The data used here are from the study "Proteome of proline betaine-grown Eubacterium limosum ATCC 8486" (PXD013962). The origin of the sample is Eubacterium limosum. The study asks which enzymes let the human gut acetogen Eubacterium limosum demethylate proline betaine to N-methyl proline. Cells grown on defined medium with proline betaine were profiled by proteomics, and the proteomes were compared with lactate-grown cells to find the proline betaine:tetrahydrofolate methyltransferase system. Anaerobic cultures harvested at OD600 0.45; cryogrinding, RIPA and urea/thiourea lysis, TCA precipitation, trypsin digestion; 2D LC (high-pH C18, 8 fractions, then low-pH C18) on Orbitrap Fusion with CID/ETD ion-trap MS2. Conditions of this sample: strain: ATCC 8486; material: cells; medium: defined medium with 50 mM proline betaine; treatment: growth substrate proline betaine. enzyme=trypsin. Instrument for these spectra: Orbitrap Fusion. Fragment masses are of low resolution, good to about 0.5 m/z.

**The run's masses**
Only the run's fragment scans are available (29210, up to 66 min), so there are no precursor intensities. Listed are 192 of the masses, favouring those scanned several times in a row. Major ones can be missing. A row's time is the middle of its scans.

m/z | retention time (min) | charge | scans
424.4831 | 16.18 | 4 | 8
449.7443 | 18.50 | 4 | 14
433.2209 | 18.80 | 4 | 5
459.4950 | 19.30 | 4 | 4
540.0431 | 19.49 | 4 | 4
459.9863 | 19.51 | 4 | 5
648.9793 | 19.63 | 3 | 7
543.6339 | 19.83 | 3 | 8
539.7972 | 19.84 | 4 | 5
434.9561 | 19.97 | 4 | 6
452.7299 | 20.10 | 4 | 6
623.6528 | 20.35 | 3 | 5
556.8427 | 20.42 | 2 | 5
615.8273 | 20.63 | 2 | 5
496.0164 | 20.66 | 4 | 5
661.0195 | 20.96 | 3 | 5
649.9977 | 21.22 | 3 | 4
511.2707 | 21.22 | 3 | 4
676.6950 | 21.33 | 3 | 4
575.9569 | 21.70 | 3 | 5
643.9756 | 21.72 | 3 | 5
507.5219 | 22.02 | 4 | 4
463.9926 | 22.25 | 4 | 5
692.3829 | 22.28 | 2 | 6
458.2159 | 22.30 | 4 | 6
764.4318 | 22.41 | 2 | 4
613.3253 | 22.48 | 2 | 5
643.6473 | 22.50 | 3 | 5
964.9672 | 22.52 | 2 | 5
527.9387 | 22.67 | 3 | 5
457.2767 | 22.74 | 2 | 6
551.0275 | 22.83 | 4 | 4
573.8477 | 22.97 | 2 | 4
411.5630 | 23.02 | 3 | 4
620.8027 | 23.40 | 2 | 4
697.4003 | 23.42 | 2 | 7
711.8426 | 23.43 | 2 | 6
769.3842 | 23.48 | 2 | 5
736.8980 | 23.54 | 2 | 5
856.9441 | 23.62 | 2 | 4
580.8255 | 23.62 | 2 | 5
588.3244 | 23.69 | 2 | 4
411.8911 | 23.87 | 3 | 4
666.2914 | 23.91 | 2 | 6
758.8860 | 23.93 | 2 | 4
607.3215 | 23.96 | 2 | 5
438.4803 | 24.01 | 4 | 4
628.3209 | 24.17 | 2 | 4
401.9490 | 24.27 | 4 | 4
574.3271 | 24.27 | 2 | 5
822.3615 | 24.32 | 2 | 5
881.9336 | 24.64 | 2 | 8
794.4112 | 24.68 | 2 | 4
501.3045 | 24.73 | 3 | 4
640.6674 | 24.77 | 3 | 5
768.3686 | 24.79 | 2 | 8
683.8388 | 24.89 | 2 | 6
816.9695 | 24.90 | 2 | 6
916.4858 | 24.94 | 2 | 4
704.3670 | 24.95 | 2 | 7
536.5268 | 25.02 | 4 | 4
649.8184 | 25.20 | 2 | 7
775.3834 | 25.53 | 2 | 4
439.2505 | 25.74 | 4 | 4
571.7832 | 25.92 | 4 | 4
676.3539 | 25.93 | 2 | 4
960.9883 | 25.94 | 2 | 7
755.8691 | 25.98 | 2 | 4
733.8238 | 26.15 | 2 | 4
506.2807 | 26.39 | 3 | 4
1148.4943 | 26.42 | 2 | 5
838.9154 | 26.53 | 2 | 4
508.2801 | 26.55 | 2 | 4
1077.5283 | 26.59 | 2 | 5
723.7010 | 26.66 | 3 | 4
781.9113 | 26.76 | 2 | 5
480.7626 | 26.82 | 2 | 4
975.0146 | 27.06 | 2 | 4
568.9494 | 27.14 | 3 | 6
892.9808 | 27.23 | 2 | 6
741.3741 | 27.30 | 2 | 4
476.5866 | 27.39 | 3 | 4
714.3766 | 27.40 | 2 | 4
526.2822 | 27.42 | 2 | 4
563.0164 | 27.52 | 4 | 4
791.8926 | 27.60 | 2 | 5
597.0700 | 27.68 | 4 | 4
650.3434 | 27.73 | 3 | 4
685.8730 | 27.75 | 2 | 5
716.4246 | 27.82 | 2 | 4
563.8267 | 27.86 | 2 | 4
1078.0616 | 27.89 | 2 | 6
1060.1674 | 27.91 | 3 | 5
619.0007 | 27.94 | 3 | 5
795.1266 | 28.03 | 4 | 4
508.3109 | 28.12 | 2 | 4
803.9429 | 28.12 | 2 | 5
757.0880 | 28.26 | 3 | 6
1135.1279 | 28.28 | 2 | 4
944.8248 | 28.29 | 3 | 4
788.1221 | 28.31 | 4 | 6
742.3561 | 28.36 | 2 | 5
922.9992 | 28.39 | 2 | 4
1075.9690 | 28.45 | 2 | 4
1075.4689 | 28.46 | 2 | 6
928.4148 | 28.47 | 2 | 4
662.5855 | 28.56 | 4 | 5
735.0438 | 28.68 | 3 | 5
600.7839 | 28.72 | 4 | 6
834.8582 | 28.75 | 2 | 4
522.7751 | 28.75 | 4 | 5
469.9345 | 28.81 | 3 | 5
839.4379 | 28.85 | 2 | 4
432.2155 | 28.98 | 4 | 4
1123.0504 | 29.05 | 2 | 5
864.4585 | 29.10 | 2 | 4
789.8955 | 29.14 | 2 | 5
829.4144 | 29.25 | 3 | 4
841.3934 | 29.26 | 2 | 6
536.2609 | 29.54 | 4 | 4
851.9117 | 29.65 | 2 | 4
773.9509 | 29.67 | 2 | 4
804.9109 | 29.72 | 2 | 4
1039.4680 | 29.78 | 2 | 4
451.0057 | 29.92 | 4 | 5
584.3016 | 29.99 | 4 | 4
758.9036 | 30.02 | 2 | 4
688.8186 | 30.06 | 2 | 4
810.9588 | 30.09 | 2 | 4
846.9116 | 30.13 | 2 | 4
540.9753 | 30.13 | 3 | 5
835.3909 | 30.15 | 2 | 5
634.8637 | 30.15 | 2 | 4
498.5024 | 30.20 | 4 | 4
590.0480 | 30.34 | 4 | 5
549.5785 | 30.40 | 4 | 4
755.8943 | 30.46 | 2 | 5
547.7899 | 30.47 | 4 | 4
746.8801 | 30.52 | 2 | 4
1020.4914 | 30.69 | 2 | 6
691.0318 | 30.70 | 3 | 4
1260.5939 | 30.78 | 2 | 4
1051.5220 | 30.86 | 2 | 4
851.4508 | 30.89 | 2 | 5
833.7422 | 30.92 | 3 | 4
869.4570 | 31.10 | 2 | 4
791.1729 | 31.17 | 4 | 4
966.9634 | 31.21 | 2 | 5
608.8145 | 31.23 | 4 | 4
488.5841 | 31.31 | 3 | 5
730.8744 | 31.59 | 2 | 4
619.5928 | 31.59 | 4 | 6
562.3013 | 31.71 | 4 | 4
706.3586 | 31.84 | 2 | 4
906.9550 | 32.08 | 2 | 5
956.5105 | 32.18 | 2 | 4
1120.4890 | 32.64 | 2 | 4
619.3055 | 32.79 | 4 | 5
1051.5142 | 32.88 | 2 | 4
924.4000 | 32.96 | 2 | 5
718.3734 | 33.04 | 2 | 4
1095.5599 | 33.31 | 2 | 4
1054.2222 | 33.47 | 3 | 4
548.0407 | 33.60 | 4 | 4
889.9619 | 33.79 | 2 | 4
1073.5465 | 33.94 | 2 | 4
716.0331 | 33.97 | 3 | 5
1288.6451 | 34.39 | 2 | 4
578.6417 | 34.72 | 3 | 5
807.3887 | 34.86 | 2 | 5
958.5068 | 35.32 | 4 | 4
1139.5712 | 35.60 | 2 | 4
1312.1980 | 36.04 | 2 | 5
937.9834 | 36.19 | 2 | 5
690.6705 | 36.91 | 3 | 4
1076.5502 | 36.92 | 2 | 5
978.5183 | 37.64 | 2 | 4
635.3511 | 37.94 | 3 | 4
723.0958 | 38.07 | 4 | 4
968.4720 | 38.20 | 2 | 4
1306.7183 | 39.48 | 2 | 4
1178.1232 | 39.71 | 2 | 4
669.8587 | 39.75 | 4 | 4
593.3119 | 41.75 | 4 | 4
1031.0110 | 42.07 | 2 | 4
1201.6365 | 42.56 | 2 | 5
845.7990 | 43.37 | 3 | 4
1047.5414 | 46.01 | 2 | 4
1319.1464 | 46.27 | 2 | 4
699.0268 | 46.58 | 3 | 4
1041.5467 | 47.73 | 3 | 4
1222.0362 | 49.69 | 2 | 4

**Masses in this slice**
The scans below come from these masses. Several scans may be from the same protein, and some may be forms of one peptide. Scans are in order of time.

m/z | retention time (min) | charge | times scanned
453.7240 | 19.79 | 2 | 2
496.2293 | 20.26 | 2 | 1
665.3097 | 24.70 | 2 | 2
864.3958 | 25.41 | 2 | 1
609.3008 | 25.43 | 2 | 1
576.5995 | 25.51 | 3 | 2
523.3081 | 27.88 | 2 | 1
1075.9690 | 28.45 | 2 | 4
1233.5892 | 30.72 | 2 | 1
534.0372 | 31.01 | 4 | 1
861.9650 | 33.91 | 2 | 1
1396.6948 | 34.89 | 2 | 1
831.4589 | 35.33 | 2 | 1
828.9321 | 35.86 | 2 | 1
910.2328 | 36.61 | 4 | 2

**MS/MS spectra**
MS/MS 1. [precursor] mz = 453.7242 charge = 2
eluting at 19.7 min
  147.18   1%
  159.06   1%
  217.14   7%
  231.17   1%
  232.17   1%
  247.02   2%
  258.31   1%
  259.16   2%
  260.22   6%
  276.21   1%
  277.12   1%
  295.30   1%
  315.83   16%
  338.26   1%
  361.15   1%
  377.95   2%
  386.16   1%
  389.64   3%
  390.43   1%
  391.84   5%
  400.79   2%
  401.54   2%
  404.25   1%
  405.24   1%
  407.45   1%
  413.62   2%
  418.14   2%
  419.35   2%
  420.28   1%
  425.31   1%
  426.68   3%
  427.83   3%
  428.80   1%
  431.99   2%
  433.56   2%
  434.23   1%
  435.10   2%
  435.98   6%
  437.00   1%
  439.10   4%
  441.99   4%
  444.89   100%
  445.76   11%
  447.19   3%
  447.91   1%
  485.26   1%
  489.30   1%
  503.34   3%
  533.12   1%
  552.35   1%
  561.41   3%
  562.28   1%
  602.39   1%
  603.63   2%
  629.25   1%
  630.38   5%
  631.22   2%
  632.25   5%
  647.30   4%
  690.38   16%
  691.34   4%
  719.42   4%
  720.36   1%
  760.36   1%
Call: TDSDIDLK
Conf.: 0.90
Protein: Nucleotidyltransferase family protein (B2M23_05100, A0AAC9QSW5)
Assigned peaks: prec-18^2 (444.89), y6 (690.38), b2 (217.14), y2 (260.22), y6 M+1 (691.34), b6 (647.30)

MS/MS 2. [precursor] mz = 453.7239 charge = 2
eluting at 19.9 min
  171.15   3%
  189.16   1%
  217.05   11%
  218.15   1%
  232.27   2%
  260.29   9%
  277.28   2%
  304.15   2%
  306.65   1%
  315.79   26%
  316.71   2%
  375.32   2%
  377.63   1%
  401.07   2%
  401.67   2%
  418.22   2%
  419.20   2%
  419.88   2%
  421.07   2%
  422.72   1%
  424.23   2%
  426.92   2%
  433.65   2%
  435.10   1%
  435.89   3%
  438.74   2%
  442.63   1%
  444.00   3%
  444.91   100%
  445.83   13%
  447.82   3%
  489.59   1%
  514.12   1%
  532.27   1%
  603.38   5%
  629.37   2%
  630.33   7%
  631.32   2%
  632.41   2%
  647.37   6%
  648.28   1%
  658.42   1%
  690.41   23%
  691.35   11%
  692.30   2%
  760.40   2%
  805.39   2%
The same precursor as scan 1 and at about the same time. The peaks in common include scan 1's b2, b6, y2 and y6.
Call: TDSDIDLK
Conf.: 0.99
Protein: Nucleotidyltransferase family protein (B2M23_05100, A0AAC9QSW5)
Assigned peaks: prec-18^2 (444.91), y6 (690.41), b2 (217.05), y6 M+1 (691.35), y2 (260.29), b6 (647.37), y5 (603.38), y3 (375.32), b3 (304.15), b6 M+1 (648.28)

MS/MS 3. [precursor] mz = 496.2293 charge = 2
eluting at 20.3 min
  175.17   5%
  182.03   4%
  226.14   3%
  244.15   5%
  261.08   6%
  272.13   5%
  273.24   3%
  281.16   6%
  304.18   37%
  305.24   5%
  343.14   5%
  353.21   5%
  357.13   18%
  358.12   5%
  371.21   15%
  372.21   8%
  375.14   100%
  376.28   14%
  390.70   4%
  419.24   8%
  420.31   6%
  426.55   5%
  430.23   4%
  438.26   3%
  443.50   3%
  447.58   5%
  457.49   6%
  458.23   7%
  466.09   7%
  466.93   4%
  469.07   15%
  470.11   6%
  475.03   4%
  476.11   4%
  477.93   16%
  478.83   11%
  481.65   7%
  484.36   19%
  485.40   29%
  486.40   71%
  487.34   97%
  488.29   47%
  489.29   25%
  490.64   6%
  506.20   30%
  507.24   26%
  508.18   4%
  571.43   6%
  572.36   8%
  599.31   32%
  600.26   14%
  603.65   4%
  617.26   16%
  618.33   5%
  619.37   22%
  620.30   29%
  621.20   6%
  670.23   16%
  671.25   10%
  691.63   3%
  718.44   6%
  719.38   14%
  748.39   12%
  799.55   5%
Call: ENMELAER
Conf.: 0.99
Protein: DNA processing protein DprA (B2M23_17780, A0AAC9W421)
Assigned peaks: b3 or y3 (375.14), prec-18^2 (487.34), y4 (488.29), y2 (304.18), b5-18 or y5-18 (599.31), b3-18 (357.13), b6-18 (670.23), b5 or y5 (617.26), y6 (748.39), b2 (244.15), y1 (175.17), b2-18 (226.14)

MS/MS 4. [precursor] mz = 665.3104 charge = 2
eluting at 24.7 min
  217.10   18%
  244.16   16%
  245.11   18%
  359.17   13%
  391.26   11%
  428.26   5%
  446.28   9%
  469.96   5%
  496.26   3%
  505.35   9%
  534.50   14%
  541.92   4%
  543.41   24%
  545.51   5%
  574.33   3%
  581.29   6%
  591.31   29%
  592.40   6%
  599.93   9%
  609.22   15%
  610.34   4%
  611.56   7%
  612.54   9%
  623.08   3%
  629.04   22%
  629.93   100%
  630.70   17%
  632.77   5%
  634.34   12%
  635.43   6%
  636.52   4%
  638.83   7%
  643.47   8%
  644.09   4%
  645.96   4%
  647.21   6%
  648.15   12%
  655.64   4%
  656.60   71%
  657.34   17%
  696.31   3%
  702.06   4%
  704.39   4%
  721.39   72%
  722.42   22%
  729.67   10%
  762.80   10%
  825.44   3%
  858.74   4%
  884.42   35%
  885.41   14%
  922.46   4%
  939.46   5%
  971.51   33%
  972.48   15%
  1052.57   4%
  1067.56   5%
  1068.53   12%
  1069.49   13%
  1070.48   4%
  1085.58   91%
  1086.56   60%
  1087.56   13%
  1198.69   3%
Call: MINSYSENFPK
Conf.: 0.99
Protein: DNA processing protein DprA (B2M23_17780, A0AAC9W421)
Assigned peaks: y9 (1085.58), y6 (721.39), prec-18^2 (656.60), y7 (884.42), y8 (971.51), b5-18 (591.31), y9^2 (543.41), y6 M+1 (722.42), b2 (245.11), a2 (217.10), y2 (244.16), y8 M+1 (972.48), b5 (609.22), y9-18^2 (534.50), y7 M+1 (885.41), b3 (359.17), b9-17 (1069.49), b9-18 or y9-17 (1068.53), y5 (634.34), y3 (391.26), b4 (446.28), y4 (505.35), y10^2 (599.93), y5 M+1 (635.43), a5 (581.29), y9-18 (1067.56), b8 (939.46), b4-18 (428.26), b5 M+1 (610.34), b9-17 M+1 (1070.48), y6-17 (704.39), b8-17 (922.46), b6 (696.31), y10 (1198.69), b7 (825.44)

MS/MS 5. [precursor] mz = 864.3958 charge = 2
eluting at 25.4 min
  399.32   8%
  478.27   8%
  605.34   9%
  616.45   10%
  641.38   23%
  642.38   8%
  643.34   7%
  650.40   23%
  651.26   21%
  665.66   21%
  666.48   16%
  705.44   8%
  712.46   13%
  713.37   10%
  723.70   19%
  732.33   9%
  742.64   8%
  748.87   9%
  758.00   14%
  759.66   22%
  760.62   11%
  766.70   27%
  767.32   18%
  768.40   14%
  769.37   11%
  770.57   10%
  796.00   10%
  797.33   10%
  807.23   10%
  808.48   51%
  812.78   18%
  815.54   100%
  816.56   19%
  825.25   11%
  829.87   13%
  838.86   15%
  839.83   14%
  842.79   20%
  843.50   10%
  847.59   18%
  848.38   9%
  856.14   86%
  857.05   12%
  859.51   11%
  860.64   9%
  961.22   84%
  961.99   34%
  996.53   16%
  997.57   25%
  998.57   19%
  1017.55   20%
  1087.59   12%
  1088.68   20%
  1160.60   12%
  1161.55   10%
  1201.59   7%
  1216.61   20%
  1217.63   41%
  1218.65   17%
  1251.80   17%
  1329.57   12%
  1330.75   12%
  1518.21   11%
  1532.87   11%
Call: VPSDIGYHFAYNC(cam)GK
Conf.: 0.99
Protein: DNA processing protein DprA (B2M23_17780, A0AAC9W421)
Assigned peaks: y5 (641.38), y10 (1216.61), y8 (996.53), y6 (712.46), y11 M+1 (1330.75), b10 (1087.59), y11 (1329.57), y7 (859.51), b7 (732.33), y4 (478.27), y5 M+1 (642.38), b4 (399.32)

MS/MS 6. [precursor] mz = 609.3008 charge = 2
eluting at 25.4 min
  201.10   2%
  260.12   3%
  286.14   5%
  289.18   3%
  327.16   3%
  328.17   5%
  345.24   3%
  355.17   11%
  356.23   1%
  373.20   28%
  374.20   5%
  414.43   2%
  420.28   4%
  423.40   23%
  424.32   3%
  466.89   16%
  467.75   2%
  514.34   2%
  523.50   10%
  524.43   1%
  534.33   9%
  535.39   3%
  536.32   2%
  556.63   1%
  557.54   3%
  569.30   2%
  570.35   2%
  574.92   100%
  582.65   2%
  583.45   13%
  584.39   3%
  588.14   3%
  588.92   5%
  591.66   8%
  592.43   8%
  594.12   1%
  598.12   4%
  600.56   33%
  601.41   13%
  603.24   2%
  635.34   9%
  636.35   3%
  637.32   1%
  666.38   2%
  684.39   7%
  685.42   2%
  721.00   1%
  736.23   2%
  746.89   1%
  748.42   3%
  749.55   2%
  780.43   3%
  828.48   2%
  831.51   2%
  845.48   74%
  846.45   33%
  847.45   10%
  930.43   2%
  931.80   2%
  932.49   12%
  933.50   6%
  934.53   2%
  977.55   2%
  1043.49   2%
Call: GDLSPLTNMNR
Conf.: 0.99
Protein: DNA processing protein DprA (B2M23_17780, A0AAC9W421)
Assigned peaks: y7 (845.48), prec-18^2 (600.56), y7 M+1 (846.45), b4 (373.20), y7^2 (423.40), y8^2 (466.89), b6 (583.45), y8 (932.49), b4-18 (355.17), y9^2 (523.50), y5 (635.34), y4 (534.33), b7 (684.39), y8 M+1 (933.50), b4 M+1 (374.20), b3 (286.14), y3 (420.28), a4 (345.24), y2 (289.18), b6 M+1 (584.39), y5 M+1 (636.35), y4 M+1 (535.39), b8-18 (780.43), y6 (748.42), b7-18 (666.38), b10 (1043.49), b7 M+1 (685.42), b4-18 M+1 (356.23)

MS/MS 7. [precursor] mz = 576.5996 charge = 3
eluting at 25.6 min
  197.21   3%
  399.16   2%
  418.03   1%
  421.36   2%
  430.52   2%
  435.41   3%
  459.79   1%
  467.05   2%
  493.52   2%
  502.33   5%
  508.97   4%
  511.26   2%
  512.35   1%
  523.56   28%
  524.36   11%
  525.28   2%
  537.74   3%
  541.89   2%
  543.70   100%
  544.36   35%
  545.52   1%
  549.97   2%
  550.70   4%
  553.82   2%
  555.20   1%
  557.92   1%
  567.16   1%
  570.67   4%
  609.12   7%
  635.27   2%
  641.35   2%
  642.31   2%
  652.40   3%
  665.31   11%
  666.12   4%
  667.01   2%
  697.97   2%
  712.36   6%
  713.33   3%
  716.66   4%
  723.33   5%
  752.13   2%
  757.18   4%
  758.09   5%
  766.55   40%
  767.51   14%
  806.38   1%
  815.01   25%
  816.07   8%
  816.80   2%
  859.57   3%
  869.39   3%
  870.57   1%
The same neutral mass as scan 5, at another charge and at about the same time. The peaks in common include that scan's y5, y6 and y7.
Call: VPSDIGYHFAYNC(cam)GK
Conf.: 0.99
Protein: DNA processing protein DprA (B2M23_17780, A0AAC9W421)
Assigned peaks: y14^3 (543.70), y13^2 (766.55), b10^2 (544.36), y14^2 (815.01), y11^2 (665.31), y6 (712.36), b9^2 (508.97), b8^2 (435.41), b2 (197.21), y6 M+1 (713.33), b8 (869.39), y7 (859.57), y5 (641.35), b8 M+1 (870.57)

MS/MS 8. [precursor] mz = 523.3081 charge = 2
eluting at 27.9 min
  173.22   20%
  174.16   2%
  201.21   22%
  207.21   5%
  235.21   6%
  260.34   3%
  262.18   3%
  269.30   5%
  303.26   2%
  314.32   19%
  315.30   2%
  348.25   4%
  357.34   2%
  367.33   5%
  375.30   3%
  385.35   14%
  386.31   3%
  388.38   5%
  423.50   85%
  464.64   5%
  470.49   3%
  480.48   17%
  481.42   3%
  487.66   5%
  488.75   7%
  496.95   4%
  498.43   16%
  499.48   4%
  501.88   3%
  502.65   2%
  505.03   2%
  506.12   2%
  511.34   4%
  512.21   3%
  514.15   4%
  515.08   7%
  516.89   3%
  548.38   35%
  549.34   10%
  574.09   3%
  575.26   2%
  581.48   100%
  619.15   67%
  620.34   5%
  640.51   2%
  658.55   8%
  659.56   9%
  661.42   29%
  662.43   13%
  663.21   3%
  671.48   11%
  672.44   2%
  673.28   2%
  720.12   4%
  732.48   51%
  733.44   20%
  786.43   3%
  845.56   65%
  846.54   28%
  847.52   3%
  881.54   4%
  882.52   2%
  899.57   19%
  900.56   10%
Call: SIIALC(cam)QLK
Conf.: 0.99
Protein: DNA processing protein DprA (B2M23_17780, A0AAC9W421)
Assigned peaks: y7^2 (423.50), y7 (845.56), y6 (732.48), y4 (548.38), y5 (661.42), y7 M+1 (846.54), b2 (201.21), a2 (173.22), y6 M+1 (733.44), b8 (899.57), b3 (314.32), b5 (498.43), b4 (385.35), y5 M+1 (662.43), b8 M+1 (900.56), y4 M+1 (549.34), b6 (658.55), y3 (388.38), b4-18 (367.33), b8-18 (881.54), b5 M+1 (499.48), y2 (260.34), b7 (786.43), b4 M+1 (386.31), a4 (357.34), b6-18 (640.51)

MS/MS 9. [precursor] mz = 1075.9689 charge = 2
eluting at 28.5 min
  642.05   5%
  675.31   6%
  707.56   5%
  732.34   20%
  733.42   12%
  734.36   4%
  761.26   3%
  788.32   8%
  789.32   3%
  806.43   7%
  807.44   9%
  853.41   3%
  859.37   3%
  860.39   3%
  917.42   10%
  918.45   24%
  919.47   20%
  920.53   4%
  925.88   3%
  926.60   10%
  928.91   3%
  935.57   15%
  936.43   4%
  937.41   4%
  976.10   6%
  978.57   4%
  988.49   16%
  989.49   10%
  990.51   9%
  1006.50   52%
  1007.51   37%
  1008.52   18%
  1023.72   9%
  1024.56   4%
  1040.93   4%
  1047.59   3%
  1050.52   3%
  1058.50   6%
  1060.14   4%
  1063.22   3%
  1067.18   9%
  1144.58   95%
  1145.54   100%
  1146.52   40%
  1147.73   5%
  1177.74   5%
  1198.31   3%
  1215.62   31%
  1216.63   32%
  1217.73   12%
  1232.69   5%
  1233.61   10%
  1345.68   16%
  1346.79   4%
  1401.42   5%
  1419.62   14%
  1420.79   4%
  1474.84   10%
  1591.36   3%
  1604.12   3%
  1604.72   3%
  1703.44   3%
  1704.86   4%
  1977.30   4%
Call: no confident match

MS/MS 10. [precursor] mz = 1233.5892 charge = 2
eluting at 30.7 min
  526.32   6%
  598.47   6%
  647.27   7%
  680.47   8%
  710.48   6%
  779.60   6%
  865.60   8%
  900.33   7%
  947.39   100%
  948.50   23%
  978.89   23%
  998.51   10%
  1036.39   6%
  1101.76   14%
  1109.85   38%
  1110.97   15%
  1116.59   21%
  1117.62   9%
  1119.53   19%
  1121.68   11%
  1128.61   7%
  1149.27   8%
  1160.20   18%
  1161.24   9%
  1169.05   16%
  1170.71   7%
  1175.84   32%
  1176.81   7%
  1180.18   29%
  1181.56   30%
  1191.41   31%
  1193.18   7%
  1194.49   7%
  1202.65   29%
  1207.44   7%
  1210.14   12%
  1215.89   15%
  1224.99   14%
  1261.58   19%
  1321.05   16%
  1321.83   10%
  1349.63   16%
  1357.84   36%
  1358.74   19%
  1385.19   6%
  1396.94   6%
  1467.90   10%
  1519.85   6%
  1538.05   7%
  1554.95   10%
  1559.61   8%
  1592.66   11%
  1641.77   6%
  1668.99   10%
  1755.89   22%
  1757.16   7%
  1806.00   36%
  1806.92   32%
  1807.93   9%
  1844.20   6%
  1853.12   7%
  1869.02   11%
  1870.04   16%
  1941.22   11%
Call: not identified

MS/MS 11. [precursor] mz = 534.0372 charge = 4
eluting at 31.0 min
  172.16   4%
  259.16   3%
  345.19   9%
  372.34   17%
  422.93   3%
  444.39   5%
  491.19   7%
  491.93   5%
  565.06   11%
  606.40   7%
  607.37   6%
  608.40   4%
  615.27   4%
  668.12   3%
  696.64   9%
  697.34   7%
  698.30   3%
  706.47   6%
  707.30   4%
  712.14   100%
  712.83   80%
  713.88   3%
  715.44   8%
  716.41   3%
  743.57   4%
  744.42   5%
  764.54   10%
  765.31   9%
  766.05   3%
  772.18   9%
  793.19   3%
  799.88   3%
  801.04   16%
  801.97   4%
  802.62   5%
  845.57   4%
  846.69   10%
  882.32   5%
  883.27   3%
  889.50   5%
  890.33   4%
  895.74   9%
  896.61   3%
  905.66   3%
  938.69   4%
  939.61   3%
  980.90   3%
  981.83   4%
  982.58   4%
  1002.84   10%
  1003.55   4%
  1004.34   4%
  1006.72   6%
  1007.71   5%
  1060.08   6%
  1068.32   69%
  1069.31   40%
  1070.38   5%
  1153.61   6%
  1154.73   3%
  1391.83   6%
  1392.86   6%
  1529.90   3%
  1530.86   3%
Call: no peptide assigned

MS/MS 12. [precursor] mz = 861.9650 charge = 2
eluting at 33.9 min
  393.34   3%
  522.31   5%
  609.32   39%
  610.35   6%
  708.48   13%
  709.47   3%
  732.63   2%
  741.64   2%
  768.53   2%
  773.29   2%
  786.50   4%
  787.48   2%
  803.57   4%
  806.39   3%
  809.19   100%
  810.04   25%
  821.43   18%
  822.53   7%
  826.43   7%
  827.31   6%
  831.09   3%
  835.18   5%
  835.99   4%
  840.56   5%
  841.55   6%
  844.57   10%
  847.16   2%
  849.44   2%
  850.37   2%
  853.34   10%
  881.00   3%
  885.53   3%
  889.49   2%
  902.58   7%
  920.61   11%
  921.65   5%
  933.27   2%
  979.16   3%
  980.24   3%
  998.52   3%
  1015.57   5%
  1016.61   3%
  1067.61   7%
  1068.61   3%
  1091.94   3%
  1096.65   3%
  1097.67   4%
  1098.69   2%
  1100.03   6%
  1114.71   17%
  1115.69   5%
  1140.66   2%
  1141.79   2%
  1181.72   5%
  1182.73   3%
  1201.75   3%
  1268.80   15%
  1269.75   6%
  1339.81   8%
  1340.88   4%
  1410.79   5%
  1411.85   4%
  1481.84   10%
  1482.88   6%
Call: LQAAASNFVLVSEFAR
Conf.: 0.99
Protein: DNA processing protein DprA (B2M23_17780, A0AAC9W421)
Assigned peaks: y5 (609.32), y7 (821.43), b11 (1114.71), y11 (1268.80), y6 (708.48), y8 (920.61), prec-18^2 (853.34), y14 (1481.84), y12 (1339.81), y7 M+1 (822.53), y9 (1067.61), y5 M+1 (610.35), y14 M+1 (1482.88), y11 M+1 (1269.75), b10 (1015.57), b11 M+1 (1115.69), y10 (1181.72), y4 (522.31), y13 (1410.79), y8 M+1 (921.65), b11-17 (1097.67), y12 M+1 (1340.88), y13 M+1 (1411.85), b8-17 (786.50), b10-17 (998.52), b12 (1201.75), b11-18 (1096.65), b9-17 (885.53), b10 M+1 (1016.61), y3 (393.34), y6 M+1 (709.47), y10 M+1 (1182.73), y9 M+1 (1068.61), b11-17 M+1 (1098.69), b8-17 M+1 (787.48)

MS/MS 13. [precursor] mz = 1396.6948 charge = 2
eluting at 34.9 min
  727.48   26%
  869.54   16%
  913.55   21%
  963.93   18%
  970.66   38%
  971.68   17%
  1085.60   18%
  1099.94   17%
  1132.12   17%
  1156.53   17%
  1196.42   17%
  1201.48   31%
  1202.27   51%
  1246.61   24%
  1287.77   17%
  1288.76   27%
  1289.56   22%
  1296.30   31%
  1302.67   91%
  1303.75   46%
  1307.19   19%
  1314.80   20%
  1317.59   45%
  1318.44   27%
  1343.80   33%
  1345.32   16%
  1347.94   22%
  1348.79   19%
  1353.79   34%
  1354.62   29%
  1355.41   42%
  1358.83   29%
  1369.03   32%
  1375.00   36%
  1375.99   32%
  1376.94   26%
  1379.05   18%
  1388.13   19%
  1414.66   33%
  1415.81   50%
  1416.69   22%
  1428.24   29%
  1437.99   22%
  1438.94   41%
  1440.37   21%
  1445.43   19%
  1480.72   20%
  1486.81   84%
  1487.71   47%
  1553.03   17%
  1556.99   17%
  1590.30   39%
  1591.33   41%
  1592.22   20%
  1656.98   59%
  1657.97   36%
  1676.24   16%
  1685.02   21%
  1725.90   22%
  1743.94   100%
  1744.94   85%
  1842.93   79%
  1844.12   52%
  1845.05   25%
Call: SLAEQGYTVVSGLALGC(cam)DTAAHLGC(cam)LK isolated at M+1
Conf.: 0.99
Protein: DNA processing protein DprA (B2M23_17780, A0AAC9W421)
Assigned peaks: y17 (1743.94), y12 (1302.67), y17 M+1 (1744.94), y14 (1486.81), y18 (1842.93), y16 (1656.98), y18 M+1 (1844.12), y13 (1415.81), y14 M+1 (1487.71), y12 M+1 (1303.75), y9 (970.66), y16 M+1 (1657.97), y25^2 (1296.30), b14-18 (1358.83), b13-17 (1288.76), y6 (727.48), y17-18 (1725.90), y13 M+1 (1416.69), y10 (1085.60), y22^2 (1132.12), b13-18 (1287.77), y23^2 (1196.42), y8 (869.54)

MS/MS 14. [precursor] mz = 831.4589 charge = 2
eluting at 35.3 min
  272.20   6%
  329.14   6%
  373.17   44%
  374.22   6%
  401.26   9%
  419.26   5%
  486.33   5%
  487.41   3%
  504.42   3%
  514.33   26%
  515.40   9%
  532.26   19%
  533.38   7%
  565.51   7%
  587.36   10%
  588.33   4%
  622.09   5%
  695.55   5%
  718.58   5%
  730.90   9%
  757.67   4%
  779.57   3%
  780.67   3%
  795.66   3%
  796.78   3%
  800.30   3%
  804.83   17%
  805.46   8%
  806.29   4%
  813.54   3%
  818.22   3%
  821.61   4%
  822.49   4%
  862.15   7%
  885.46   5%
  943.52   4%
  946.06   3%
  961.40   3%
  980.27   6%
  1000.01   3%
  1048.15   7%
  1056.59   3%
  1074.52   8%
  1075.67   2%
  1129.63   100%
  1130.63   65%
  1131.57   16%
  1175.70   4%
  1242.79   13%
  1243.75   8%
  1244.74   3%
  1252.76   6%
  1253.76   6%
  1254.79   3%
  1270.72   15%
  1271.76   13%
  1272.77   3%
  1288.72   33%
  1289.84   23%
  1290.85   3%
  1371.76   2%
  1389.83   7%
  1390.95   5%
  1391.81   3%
Call: TVAFLPSNLMTITPR isolated at M+1
Conf.: 0.99
Protein: DNA processing protein DprA (B2M23_17780, A0AAC9W421)
Assigned peaks: y10 (1129.63), y10 M+1 (1130.63), y3 (373.17), b12 (1288.72), b5-18 (514.33), b12 M+1 (1289.84), b5 (532.26), b12-18 (1270.72), y11 (1242.79), y5 (587.36), b4-18 (401.26), b5-18 M+1 (515.40), y13^2 (730.90), b10 (1074.52), y11 M+1 (1243.75), y10^2 (565.51), b5 M+1 (533.38), y3 M+1 (374.22), y4 (486.33), y6 (718.58), b4 (419.26), y11^2 (622.09), b9 (943.52), y5 M+1 (588.33), b11 (1175.70), a5 (504.42), b10-18 (1056.59), b10 M+1 (1075.67)

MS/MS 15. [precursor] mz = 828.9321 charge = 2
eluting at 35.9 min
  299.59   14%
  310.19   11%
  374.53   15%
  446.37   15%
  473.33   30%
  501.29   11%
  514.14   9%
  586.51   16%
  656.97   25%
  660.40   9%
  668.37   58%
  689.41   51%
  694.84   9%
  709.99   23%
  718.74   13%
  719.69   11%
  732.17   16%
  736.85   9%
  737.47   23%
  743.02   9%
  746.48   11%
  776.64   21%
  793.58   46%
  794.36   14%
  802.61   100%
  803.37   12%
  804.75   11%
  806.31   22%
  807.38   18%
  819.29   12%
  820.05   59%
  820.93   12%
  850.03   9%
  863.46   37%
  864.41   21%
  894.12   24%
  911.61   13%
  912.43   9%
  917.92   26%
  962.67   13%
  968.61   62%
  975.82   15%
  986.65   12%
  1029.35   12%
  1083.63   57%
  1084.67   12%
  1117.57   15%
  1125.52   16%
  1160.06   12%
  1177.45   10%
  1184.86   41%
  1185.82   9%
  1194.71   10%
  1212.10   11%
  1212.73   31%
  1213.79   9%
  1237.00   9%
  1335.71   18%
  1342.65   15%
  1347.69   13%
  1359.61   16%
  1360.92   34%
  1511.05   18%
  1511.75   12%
Call: ALLFEDGPDLIYYK
Conf.: 0.99
Protein: DNA processing protein DprA (B2M23_17780, A0AAC9W421)
Assigned peaks: y8 (968.61), prec-18^2 (820.05), y9 (1083.63), b6 (689.41), y13^2 (793.58), b11 (1184.86), y10 (1212.73), y3 (473.33), y11 (1359.61), y4 (586.51), y7 (911.61), b12 (1347.69), y9 M+1 (1084.67), b7 (746.48), y2 (310.19), y7 M+1 (912.43), b11 M+1 (1185.82), y10 M+1 (1213.79)

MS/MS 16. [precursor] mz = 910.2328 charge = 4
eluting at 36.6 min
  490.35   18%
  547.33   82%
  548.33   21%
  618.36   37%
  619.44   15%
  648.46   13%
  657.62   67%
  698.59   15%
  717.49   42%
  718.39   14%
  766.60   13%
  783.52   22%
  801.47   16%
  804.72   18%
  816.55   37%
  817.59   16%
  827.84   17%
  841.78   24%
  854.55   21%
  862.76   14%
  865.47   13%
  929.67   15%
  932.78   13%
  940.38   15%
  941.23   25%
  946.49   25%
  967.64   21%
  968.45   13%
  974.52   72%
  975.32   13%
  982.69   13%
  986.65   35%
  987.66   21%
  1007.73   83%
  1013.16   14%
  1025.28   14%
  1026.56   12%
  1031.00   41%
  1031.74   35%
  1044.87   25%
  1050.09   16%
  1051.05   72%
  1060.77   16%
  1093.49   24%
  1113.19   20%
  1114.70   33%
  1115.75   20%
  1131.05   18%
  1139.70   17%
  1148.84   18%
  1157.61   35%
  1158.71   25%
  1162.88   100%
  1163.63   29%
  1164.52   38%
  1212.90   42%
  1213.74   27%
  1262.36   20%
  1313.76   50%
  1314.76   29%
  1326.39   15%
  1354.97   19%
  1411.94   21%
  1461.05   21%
Call: no confident match

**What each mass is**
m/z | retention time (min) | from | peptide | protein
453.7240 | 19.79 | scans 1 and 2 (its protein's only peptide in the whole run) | TDSDIDLK | Nucleotidyltransferase family protein (A0AAC9QSW5) (rests on one peptide)
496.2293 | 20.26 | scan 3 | ENMELAER | DNA processing protein DprA (A0AAC9W421)
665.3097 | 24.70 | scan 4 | MINSYSENFPK | DNA processing protein DprA (A0AAC9W421)
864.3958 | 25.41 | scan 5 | VPSDIGYHFAYNC(cam)GK | DNA processing protein DprA (A0AAC9W421)
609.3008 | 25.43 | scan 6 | GDLSPLTNMNR | DNA processing protein DprA (A0AAC9W421)
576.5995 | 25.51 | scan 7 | VPSDIGYHFAYNC(cam)GK | DNA processing protein DprA (A0AAC9W421)
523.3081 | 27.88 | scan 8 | SIIALC(cam)QLK | DNA processing protein DprA (A0AAC9W421)
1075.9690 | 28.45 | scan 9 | unlabelled | -
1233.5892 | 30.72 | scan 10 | unlabelled | -
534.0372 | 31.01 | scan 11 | unlabelled | -
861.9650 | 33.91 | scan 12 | LQAAASNFVLVSEFAR | DNA processing protein DprA (A0AAC9W421)
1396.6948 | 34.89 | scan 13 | SLAEQGYTVVSGLALGC(cam)DTAAHLGC(cam)LK isolated at M+1 | DNA processing protein DprA (A0AAC9W421)
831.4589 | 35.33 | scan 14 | TVAFLPSNLMTITPR isolated at M+1 | DNA processing protein DprA (A0AAC9W421)
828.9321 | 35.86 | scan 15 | ALLFEDGPDLIYYK | DNA processing protein DprA (A0AAC9W421)
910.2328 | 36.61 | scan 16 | unlabelled | -

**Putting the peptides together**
- Scans 3, 4, 5, 6, 7, 8, 12, 13, 14 and 15: 9 peptides of DNA processing protein DprA (B2M23_17780, A0AAC9W421). These scans cover residues 9-17, 82-117, 125-166, 171-193 and 222-237 of its 296 residues.